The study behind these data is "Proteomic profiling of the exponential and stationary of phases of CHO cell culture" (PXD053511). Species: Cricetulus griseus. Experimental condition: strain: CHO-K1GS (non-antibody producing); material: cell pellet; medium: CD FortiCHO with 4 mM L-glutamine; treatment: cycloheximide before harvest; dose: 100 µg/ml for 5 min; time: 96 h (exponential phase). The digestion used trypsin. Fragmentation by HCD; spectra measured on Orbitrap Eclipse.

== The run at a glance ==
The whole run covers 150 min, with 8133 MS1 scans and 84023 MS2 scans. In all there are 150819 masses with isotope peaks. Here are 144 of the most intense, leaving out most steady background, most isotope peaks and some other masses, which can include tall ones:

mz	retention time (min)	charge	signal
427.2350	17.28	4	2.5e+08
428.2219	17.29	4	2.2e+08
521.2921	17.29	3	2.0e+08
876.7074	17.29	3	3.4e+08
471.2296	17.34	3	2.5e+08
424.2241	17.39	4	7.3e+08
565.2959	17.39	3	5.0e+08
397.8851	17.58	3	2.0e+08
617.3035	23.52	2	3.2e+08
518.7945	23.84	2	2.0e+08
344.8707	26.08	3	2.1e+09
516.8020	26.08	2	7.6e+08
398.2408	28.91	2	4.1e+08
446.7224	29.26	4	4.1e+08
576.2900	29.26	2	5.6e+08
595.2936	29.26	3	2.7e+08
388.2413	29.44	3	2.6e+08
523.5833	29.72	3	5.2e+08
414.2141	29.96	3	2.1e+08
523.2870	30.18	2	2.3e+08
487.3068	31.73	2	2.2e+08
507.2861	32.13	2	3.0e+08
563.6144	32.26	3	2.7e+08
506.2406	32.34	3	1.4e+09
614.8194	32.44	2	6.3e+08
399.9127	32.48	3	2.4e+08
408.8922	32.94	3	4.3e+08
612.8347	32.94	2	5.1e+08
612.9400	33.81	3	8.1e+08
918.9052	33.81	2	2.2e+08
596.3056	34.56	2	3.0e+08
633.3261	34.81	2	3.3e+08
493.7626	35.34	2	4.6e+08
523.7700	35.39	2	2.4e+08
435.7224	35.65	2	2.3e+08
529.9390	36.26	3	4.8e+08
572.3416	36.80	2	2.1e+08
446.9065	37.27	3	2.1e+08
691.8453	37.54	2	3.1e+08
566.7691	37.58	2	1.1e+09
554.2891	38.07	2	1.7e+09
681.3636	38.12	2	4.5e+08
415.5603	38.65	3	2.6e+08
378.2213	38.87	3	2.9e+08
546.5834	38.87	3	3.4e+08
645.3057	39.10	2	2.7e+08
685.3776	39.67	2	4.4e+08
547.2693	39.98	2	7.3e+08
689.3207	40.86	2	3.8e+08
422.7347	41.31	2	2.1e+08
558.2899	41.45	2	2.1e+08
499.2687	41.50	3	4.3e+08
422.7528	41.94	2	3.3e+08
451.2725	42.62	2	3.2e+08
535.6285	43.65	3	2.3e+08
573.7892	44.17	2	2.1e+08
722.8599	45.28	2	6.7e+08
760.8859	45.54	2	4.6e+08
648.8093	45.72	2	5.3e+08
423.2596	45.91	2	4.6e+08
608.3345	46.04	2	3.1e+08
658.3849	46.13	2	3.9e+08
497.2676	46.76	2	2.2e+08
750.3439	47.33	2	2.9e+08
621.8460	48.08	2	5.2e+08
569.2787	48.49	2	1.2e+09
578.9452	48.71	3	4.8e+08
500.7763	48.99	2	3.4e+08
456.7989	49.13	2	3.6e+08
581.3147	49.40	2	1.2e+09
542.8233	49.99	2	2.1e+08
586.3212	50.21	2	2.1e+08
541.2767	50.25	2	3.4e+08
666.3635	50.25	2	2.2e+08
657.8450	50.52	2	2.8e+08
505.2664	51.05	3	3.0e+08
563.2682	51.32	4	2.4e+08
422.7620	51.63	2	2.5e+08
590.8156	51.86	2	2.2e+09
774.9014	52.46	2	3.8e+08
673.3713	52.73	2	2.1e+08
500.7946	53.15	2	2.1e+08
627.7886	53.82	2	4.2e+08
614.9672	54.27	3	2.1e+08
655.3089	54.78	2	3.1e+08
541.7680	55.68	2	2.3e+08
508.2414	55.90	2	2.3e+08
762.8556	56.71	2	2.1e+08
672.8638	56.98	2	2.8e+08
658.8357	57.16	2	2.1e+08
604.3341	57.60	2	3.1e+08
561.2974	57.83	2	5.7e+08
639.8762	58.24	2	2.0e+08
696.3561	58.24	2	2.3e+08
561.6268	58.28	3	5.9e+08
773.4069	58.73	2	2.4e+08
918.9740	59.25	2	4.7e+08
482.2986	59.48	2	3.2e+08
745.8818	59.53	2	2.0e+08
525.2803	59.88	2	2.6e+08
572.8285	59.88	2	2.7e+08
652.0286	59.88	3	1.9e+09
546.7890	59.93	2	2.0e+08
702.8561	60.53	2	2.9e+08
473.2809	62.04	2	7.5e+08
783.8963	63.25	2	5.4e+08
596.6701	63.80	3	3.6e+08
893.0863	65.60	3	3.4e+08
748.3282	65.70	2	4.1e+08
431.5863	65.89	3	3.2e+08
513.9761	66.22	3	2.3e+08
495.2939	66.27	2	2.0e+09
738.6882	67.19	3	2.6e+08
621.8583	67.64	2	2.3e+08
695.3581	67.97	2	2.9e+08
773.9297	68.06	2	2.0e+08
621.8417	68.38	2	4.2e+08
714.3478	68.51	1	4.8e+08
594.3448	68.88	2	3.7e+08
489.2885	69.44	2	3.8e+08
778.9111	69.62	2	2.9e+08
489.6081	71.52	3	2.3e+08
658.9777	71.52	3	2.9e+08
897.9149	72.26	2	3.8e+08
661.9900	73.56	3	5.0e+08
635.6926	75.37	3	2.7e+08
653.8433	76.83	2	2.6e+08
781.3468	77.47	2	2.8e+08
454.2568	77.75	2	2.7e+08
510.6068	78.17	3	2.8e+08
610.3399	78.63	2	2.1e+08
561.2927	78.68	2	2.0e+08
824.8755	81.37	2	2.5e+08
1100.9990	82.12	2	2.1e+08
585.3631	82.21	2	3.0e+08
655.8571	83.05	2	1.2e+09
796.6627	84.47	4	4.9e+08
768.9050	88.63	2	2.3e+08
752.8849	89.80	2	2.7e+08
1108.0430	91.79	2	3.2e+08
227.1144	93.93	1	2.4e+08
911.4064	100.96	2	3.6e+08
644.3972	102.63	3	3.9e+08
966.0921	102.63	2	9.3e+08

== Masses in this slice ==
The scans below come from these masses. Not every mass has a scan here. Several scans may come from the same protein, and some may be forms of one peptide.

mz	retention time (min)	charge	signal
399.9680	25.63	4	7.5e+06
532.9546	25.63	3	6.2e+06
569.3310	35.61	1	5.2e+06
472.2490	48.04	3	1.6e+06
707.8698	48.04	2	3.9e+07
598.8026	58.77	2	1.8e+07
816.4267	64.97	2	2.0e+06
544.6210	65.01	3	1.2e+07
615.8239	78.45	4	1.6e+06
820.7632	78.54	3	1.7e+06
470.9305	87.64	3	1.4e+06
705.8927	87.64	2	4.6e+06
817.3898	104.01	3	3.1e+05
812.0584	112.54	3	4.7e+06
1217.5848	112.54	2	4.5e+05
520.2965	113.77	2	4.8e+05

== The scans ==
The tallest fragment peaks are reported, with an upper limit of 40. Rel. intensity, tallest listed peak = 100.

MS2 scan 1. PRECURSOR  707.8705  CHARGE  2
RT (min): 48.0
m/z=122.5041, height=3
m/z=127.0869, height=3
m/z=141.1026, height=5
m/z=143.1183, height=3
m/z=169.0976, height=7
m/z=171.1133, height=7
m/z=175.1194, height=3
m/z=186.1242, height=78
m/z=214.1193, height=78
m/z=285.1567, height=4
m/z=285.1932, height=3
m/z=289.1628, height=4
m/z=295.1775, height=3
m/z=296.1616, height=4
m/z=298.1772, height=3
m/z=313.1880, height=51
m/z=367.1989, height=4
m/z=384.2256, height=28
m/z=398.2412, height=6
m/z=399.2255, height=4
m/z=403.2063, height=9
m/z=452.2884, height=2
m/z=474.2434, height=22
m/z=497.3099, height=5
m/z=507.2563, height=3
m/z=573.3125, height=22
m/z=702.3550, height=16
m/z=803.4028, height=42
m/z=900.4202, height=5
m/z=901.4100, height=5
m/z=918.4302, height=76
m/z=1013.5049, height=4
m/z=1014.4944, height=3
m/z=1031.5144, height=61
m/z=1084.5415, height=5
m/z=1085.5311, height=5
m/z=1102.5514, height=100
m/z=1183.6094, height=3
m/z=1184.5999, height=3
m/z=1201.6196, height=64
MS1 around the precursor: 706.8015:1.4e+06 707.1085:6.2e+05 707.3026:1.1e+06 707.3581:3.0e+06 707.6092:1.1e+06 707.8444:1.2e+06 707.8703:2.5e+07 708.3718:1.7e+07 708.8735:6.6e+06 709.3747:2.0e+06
Best hit: NVVALDTEVANNR
Estimated confidence: near certain, 99%
Marked peaks: {"internal VA-CO": 143.1183, "internal VA": 171.1133, "y1": 175.1194, "a2": 186.1242, "b2": 214.1193, "internal VAN": 285.1567, "a3": 285.1932, "y2": 289.1628, "b3-H2O": 295.1775, "b3-NH3": 296.1616, "b3": 313.1880, "b4-NH3": 367.1989, "b4": 384.2256, "internal VALD": 399.2255, "y3": 403.2063, "y4": 474.2434, "b5": 497.3099, "y9-H2O 2+": 507.2563, "y5": 573.3125, "y6": 702.3550, "y7": 803.4028, "y8-H2O": 900.4202, "y8-NH3": 901.4100, "y8": 918.4302, "y9-H2O": 1013.5049, "y9-NH3": 1014.4944, "y9": 1031.5144, "y10-H2O": 1084.5415, "y10-NH3": 1085.5311, "y10": 1102.5514, "y11-H2O": 1183.6094, "y11-NH3": 1184.5999, "y11": 1201.6196}

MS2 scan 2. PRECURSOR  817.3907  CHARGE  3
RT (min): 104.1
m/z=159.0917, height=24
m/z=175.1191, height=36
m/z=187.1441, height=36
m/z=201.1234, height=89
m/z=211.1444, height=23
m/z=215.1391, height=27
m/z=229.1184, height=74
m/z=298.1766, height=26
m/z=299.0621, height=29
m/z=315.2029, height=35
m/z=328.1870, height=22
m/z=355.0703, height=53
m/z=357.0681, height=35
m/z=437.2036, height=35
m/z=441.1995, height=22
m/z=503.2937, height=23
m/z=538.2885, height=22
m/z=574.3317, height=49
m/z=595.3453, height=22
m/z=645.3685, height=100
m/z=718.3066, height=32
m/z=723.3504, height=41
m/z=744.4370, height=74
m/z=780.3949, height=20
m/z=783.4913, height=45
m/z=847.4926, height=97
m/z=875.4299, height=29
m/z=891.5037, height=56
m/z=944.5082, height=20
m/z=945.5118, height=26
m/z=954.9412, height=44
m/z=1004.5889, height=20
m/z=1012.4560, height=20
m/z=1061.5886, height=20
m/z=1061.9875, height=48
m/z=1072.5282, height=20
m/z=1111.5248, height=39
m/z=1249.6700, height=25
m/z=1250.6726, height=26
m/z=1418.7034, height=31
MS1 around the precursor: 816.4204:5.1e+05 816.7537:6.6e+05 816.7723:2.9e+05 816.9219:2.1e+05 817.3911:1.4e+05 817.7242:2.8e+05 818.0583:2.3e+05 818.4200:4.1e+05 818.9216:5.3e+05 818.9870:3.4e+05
Best hit: DIVVDPVHGFM[Oxidation]YWTDWGTPAK
Estimated confidence: very likely, 90%
Marked peaks: {"immonium W": 159.0917, "a2": 201.1234, "b2": 229.1184, "y3-NH3": 298.1766, "y3": 315.2029, "b3": 328.1870, "y8": 875.4299, "y16 2+": 954.9412, "y17 2+": 1012.4560, "y18 2+": 1061.9875, "y19 2+": 1111.5248}
Probable second peptide in the scan: ATPLSPTVTLSMSTDVPLVVEYK, charge 3, m/z 816.77; its peaks: y4 538.2885, y7 847.4926, y9 1061.5886, y11 1249.6700

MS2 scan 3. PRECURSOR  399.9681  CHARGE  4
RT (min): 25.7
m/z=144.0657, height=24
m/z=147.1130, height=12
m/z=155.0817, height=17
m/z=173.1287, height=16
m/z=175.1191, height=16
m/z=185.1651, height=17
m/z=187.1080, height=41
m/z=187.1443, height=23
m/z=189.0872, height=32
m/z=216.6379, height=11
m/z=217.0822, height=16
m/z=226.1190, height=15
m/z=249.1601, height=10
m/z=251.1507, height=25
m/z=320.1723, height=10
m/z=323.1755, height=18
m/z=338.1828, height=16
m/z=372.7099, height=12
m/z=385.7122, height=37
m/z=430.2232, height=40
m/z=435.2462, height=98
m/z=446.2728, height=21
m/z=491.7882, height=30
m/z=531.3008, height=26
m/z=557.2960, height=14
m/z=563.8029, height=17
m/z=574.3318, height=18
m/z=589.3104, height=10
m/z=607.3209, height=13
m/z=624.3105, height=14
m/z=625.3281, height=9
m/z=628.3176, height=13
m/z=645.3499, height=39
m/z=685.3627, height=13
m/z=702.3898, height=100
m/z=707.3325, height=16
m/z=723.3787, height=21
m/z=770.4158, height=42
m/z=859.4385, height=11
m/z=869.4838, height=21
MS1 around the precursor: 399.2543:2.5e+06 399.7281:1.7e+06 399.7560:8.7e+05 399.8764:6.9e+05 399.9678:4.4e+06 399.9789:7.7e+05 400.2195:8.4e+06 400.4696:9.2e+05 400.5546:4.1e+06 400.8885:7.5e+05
Best hit: LHSISSIDVNGGNRK
Estimated confidence: near certain, 99%
Marked peaks: {"y1": 147.1130, "b2": 251.1507, "b3-H2O": 320.1723, "y6 2+": 323.1755, "b3": 338.1828, "y7 2+": 372.7099, "y8 2+": 430.2232, "y5": 531.3008, "b6-H2O": 607.3209, "b6": 625.3281, "y6-NH3": 628.3176, "y6": 645.3499, "y8": 859.4385}

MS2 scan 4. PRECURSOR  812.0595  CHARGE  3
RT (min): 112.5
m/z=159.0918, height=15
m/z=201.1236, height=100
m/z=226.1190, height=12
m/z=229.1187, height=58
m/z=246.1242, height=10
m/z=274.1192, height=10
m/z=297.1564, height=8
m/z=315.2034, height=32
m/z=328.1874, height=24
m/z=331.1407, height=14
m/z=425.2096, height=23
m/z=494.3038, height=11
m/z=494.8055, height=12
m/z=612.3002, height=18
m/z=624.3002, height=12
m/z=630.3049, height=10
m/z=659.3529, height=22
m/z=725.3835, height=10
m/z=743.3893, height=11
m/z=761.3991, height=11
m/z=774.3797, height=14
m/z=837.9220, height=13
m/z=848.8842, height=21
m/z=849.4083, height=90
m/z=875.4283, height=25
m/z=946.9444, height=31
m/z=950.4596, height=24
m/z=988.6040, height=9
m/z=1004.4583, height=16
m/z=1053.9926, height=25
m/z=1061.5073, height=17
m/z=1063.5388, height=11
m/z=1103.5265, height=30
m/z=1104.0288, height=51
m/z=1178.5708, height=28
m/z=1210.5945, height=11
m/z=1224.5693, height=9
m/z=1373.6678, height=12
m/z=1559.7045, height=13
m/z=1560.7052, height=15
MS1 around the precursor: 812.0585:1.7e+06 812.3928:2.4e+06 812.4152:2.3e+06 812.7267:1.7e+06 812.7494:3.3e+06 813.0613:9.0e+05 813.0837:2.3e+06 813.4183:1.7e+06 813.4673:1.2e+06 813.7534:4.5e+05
Against scan 2, the neutral mass is about 15.99 Da lighter. Recurring here: scan 2's b2, b3, y3 and y8. Shifted by that mass, divided by the ion's charge: that scan's y16 2+ to 946.9444, y17 2+ to 1004.4583, y18 2+ to 1053.9926, y19 2+ to 1103.5265.
Best hit: DIVVDPVHGFMYWTDWGTPAK
Estimated confidence: near certain, 99%
Marked peaks: {"immonium W": 159.0918, "a2": 201.1236, "b2": 229.1187, "y3": 315.2034, "b3": 328.1874, "y6": 659.3529, "y7": 774.3797, "y14 2+": 848.8842, "y8": 875.4283, "y16 2+": 946.9444, "y17 2+": 1004.4583, "y18 2+": 1053.9926, "y9": 1061.5073, "y19 2+": 1103.5265, "y19 2+ iso1": 1104.0288, "b11": 1210.5945, "y10": 1224.5693, "b12": 1373.6678}
Probable second peptide in the scan: SWGLGFLPQASIDLTPQTFNDK, charge 3, m/z 812.41; its peaks: b2 274.1192, b3 331.1407, y5 624.3002, b7 761.3991, y7 849.4083, y8 950.4596, y9 1063.5388, y10 1178.5708

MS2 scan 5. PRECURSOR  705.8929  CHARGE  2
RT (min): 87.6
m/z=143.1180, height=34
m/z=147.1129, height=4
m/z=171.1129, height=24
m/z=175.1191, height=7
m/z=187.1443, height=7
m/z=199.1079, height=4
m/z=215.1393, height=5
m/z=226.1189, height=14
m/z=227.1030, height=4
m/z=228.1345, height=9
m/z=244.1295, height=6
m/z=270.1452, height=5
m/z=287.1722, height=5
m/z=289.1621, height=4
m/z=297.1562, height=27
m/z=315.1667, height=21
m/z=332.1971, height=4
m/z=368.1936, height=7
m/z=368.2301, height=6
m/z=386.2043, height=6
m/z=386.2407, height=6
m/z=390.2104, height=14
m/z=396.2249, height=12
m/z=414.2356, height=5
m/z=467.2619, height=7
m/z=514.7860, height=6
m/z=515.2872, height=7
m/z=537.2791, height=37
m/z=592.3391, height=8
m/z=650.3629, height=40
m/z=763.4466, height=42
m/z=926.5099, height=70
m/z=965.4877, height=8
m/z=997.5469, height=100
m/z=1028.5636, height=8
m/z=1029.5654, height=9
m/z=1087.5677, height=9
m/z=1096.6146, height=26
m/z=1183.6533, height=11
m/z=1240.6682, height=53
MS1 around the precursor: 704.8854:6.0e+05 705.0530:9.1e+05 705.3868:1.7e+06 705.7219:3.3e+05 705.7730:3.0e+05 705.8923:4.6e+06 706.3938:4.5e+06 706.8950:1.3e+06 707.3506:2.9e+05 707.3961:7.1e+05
Best hit: AVGSVAYLLFTNR
Estimated confidence: near certain, 99%
Marked peaks: {"a2": 143.1180, "b2": 171.1129, "y1": 175.1191, "internal VGS-H2O": 226.1189, "b3": 228.1345, "internal VGS": 244.1295, "a4": 287.1722, "y2": 289.1621, "b4-H2O": 297.1562, "b4": 315.1667, "a5": 386.2407, "y3": 390.2104, "b5-H2O": 396.2249, "b5": 414.2356, "b6-H2O": 467.2619, "y4": 537.2791, "y5": 650.3629, "y6": 763.4466, "y7": 926.5099, "y8": 997.5469, "y9": 1096.6146, "y10": 1183.6533, "y11": 1240.6682}

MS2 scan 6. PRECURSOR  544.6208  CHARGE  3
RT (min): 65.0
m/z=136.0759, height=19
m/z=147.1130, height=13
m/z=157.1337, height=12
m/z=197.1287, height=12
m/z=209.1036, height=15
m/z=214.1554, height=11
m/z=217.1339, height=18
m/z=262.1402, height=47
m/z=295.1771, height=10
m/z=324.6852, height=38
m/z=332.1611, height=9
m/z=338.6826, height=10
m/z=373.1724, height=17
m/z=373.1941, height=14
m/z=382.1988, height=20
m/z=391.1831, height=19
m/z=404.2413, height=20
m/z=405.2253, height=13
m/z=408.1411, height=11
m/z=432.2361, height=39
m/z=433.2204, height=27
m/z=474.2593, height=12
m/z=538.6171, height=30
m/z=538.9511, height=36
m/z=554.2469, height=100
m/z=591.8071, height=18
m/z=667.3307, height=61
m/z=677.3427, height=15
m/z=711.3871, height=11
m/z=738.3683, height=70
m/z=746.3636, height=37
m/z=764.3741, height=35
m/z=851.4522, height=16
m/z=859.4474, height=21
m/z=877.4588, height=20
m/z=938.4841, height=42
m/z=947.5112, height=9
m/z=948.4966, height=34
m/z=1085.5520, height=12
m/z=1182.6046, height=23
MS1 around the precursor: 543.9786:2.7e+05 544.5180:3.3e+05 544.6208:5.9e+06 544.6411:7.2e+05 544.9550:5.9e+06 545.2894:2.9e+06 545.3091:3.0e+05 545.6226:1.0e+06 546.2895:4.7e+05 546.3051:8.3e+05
Best hit: QLAHPFSLAIYEDK
Estimated confidence: near certain, 99%
Marked peaks: {"immonium Y": 136.0759, "y1": 147.1130, "internal AH": 209.1036, "a2": 214.1554, "y2": 262.1402, "b3-H2O": 295.1771, "internal PFS": 332.1611, "b6-H2O 2+": 338.6826, "y3-H2O": 373.1724, "b7-H2O 2+": 382.1988, "y3": 391.1831, "internal YED": 408.1411, "b4-H2O": 432.2361, "b4-NH3": 433.2204, "b9-H2O 2+": 474.2593, "prec-H2O 3+": 538.6171, "prec-H2O 3+ iso1": 538.9511, "y4": 554.2469, "y10 2+": 591.8071, "y5": 667.3307, "b6-NH3": 677.3427, "y6": 738.3683, "b7-NH3": 764.3741, "y7": 851.4522, "b8-NH3": 877.4588, "y8": 938.4841, "b9-H2O": 947.5112, "b9-NH3": 948.4966, "y9": 1085.5520, "y10": 1182.6046}

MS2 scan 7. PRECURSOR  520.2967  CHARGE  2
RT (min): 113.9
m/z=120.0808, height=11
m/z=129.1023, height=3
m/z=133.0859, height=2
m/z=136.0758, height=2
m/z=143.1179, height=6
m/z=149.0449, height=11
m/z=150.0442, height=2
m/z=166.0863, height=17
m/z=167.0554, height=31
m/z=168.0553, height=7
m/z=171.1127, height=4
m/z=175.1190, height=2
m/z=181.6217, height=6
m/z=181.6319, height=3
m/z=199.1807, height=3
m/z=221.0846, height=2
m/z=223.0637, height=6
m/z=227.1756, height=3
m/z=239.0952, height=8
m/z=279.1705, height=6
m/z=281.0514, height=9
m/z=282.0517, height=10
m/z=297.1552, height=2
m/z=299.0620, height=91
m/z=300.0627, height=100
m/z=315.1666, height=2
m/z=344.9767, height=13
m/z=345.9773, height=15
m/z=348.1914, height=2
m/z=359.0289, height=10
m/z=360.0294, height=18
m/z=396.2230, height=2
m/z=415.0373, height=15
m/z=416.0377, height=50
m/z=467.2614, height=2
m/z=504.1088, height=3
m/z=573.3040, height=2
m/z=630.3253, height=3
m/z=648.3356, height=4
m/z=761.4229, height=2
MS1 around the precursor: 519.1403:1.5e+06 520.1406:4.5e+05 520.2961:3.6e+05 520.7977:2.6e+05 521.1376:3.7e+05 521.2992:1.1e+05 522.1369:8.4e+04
Against scan 5, this peptide measures about 371.19 Da lighter. Shared peaks include scan 5's b2 and b4. Moved by the same mass: scan 5's y4 to 166.0863 (y1 here), y5 to 279.1705 (y2 here).
Best hit: AVGSVAYLLF
Estimated confidence: very likely, 90%
Marked peaks: {"immonium F": 120.0808, "immonium Y": 136.0758, "a2": 143.1179, "y1": 166.0863, "b2": 171.1127, "y2": 279.1705, "b4-H2O": 297.1552, "b4": 315.1666, "b5-H2O": 396.2230, "b6-H2O": 467.2614, "b7-H2O": 630.3253, "b7": 648.3356, "b8": 761.4229}

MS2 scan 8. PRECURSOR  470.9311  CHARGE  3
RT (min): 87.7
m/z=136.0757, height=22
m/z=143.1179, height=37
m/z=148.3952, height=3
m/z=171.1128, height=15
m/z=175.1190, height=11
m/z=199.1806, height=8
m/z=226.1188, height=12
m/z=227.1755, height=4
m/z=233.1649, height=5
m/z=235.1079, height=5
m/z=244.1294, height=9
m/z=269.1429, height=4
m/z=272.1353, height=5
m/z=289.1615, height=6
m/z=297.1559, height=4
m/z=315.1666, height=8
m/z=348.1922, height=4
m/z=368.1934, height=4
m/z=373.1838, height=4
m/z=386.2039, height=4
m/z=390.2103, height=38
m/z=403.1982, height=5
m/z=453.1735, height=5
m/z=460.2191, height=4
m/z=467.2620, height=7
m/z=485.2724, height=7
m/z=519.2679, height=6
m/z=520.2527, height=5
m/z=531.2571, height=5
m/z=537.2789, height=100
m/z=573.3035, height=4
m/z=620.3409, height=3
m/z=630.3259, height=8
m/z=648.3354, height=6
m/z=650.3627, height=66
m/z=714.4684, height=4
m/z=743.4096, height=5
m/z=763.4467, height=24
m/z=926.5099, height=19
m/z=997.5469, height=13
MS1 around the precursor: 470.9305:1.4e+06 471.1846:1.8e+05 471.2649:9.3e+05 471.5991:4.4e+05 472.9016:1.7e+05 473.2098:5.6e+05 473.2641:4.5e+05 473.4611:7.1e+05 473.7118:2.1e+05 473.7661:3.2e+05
Same neutral mass as scan 5, at another charge and at about the same time. Recurring here: scan 5's y1, y2, y3, y4, y5, y6, y7 and y8.
Best hit: AVGSVAYLLFTNR
Estimated confidence: near certain, 99%
Marked peaks: {"immonium Y": 136.0757, "a2": 143.1179, "b2": 171.1128, "y1": 175.1190, "internal LL-CO": 199.1806, "internal VGS-H2O": 226.1188, "internal LL": 227.1755, "internal AY": 235.1079, "internal VGS": 244.1294, "y4 2+": 269.1429, "y2-NH3": 272.1353, "y2": 289.1615, "b4-H2O": 297.1559, "b4": 315.1666, "internal AYL": 348.1922, "y3-NH3": 373.1838, "y3": 390.2103, "b6-H2O": 467.2620, "b6": 485.2724, "y4-H2O": 519.2679, "y4-NH3": 520.2527, "y4": 537.2789, "a7": 620.3409, "b7-H2O": 630.3259, "b7": 648.3354, "y5": 650.3627, "b8-H2O": 743.4096, "y6": 763.4467, "y7": 926.5099, "y8": 997.5469}

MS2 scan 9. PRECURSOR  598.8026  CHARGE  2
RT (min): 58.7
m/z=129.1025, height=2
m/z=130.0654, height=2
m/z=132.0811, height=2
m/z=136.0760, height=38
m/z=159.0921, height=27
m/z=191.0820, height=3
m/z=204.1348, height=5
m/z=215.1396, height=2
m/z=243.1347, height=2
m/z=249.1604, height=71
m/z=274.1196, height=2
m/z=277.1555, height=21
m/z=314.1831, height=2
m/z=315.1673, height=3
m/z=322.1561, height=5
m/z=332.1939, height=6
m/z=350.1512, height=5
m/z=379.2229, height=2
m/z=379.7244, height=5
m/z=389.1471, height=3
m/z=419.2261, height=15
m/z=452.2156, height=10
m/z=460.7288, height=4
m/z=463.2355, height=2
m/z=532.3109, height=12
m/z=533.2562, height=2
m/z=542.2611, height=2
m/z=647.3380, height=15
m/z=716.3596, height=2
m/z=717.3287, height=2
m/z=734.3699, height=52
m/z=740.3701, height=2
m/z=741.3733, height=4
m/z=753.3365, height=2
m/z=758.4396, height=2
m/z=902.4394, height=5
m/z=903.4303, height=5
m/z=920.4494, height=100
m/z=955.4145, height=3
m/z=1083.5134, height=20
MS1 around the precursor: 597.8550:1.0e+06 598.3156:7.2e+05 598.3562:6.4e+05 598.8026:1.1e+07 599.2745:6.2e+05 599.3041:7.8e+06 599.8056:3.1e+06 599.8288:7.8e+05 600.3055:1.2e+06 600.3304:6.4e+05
Best hit: IYWSDLSQGK
Estimated confidence: near certain, 99%
Marked peaks: {"y1-H2O": 129.1025, "immonium Y": 136.0760, "immonium W": 159.0921, "y2": 204.1348, "a2": 249.1604, "internal WS": 274.1196, "b2": 277.1555, "y3-H2O": 314.1831, "y3-NH3": 315.1673, "internal YW-CO": 322.1561, "y3": 332.1939, "internal YW": 350.1512, "internal WSD": 389.1471, "y4": 419.2261, "y8-NH3 2+": 452.2156, "y8 2+": 460.7288, "b3": 463.2355, "y5": 532.3109, "y9-H2O 2+": 533.2562, "y9 2+": 542.2611, "y6": 647.3380, "y7-H2O": 716.3596, "y7": 734.3699, "y8-H2O": 902.4394, "y8-NH3": 903.4303, "y8": 920.4494, "y9": 1083.5134}

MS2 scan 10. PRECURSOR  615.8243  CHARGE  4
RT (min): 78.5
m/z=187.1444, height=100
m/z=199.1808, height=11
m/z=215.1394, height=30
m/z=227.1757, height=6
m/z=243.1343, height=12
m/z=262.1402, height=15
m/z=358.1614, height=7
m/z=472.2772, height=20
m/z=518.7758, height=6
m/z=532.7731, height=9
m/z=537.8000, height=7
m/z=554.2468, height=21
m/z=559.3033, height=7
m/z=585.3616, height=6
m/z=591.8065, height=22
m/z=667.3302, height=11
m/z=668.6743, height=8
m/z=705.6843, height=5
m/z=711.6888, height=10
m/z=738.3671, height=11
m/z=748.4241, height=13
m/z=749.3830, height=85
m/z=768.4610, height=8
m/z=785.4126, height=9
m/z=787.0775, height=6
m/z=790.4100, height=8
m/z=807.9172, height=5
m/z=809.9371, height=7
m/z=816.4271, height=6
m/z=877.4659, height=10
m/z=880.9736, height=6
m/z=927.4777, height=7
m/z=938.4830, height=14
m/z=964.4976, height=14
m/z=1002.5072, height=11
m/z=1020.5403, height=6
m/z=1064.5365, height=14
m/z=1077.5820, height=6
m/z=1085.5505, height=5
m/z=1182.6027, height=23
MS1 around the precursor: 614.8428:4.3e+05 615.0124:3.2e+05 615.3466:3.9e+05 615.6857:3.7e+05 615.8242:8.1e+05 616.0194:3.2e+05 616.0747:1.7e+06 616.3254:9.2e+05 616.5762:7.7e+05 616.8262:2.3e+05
Relative to scan 6, the neutral mass is about 828.43 Da heavier. Shared peaks include scan 6's y2, y4, y5, y6, y8, y9, y10 and y10 2+.
Best hit: TILEDEKQLAHPFSLAIYEDK
Estimated confidence: near certain, 99%
Marked peaks: {"a2": 187.1444, "internal IL-CO": 199.1808, "b2": 215.1394, "internal IL": 227.1757, "internal LE": 243.1343, "y2": 262.1402, "internal LED": 358.1614, "y4": 554.2468, "y10 2+": 591.8065, "y5": 667.3302, "y17 3+": 668.6743, "y18 3+": 711.6888, "y6": 738.3671, "y19 3+": 749.3830, "y20 3+": 787.0775, "y14-NH3 2+": 807.9172, "y14 2+": 816.4271, "y8": 938.4830, "y17 2+": 1002.5072, "y9": 1085.5505, "y10": 1182.6027}

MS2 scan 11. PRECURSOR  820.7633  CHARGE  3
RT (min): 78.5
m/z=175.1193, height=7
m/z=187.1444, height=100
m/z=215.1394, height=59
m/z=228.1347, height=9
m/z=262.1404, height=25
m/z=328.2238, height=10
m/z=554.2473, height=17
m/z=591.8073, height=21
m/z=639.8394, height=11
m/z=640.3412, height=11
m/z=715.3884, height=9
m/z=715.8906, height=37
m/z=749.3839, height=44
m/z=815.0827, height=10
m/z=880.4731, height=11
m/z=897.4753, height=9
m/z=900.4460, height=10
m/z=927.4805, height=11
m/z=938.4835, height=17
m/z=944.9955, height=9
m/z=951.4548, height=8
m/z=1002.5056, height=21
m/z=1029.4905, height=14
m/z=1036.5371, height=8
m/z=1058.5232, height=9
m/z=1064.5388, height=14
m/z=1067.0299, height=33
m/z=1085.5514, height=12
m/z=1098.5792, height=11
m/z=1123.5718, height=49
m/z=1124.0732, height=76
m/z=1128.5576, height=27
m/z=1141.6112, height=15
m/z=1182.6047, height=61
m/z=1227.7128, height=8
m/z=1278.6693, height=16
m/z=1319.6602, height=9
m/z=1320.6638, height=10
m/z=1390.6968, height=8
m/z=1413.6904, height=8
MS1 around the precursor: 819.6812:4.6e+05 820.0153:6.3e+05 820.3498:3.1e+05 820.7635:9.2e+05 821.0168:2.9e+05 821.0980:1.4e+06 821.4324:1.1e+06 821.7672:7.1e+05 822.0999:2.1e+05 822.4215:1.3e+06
Same neutral mass as scan 10, in a different charge state and at about the same time. Recurring here: scan 10's y2, y4, y8, y9, y10, y10 2+, y17 2+ and y19 3+.
Best hit: TILEDEKQLAHPFSLAIYEDK
Estimated confidence: near certain, 99%
Marked peaks: {"a2": 187.1444, "b2": 215.1394, "y2": 262.1404, "b3": 328.2238, "y4": 554.2473, "y10 2+": 591.8073, "b11 2+": 639.8394, "b11 2+ iso1": 640.3412, "y19 3+": 749.3839, "prec-NH3 3+": 815.0827, "y15 2+": 880.4731, "b16 2+": 897.4753, "y8": 938.4835, "y16 2+": 944.9955, "y17 2+": 1002.5056, "y18-NH3 2+": 1058.5232, "y18 2+": 1067.0299, "y9": 1085.5514, "y19 2+": 1123.5718, "y19 2+ iso1": 1124.0732, "b10": 1141.6112, "y10": 1182.6047, "b11": 1278.6693, "y11": 1319.6602, "y11 iso1": 1320.6638, "y12": 1390.6968}

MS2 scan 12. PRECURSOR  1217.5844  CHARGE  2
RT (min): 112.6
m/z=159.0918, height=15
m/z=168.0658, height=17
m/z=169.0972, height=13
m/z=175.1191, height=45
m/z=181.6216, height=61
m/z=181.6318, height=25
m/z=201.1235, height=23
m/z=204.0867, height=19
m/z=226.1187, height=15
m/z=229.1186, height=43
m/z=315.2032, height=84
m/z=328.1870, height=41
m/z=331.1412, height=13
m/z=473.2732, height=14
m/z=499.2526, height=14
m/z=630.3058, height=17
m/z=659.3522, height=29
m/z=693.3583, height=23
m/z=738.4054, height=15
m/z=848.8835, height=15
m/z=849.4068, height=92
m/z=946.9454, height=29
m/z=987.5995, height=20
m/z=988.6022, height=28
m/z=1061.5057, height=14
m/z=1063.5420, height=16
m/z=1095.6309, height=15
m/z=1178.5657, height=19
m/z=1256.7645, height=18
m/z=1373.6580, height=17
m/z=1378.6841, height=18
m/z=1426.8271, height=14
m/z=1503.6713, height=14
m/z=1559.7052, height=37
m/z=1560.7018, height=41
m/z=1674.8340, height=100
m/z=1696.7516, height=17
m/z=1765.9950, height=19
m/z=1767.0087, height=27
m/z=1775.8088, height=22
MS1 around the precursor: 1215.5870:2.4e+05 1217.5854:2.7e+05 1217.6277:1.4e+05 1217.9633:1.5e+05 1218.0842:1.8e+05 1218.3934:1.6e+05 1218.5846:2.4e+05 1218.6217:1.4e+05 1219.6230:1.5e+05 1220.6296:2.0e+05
Same neutral mass as scan 4, in a different charge state and at about the same time. Recurring here: scan 4's b2, b3, b12, y3, y6, y9, y14 2+ and y16 2+.
Best hit: DIVVDPVHGFMYWTDWGTPAK
Estimated confidence: very likely, 90%
Marked peaks: {"immonium W": 159.0918, "a2": 201.1235, "b2": 229.1186, "y3": 315.2032, "b3": 328.1870, "y5": 473.2732, "y6": 659.3522, "b7": 738.4054, "y14 2+": 848.8835, "y16 2+": 946.9454, "y9": 1061.5057, "b12": 1373.6580, "y14": 1696.7516, "b15": 1775.8088}
Probable second peptide in the scan: SWGLGFLPQASIDLTPQTFNDK, charge 2, m/z 1218.12; its peaks: b3 331.1412, y7 849.4068, y9 1063.5420, y10 1178.5657, y12 1378.6841, y15 1674.8340

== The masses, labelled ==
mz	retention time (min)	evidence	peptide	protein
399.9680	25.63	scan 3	LHSISSIDVNGGNRK	LDLR
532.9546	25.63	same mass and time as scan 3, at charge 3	LHSISSIDVNGGNRK	LDLR
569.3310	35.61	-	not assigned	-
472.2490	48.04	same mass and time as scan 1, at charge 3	NVVALDTEVANNR	LDLR
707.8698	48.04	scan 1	NVVALDTEVANNR	LDLR
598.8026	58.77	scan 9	IYWSDLSQGK	LDLR
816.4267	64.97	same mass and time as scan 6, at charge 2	QLAHPFSLAIYEDK	LDLR
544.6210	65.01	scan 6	QLAHPFSLAIYEDK	LDLR
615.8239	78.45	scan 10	TILEDEKQLAHPFSLAIYEDK	LDLR
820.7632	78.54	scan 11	TILEDEKQLAHPFSLAIYEDK	LDLR
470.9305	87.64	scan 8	AVGSVAYLLFTNR	LDLR
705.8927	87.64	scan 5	AVGSVAYLLFTNR	LDLR
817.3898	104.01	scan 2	DIVVDPVHGFM[Oxidation]YWTDWGTPAK	LDLR
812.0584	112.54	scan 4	DIVVDPVHGFMYWTDWGTPAK	LDLR
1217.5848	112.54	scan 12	DIVVDPVHGFMYWTDWGTPAK	LDLR
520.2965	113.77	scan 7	AVGSVAYLLF	LDLR

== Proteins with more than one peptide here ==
- Scans 1, 2, 3, 4, 5, 6, 7, 8, 9, 10, 11 and 12: 8 peptides of Low-density lipoprotein receptor (LDLR, P35950). These scans cover residues 395-407, 429-451, 521-541 and 582-617 of its 862 residues.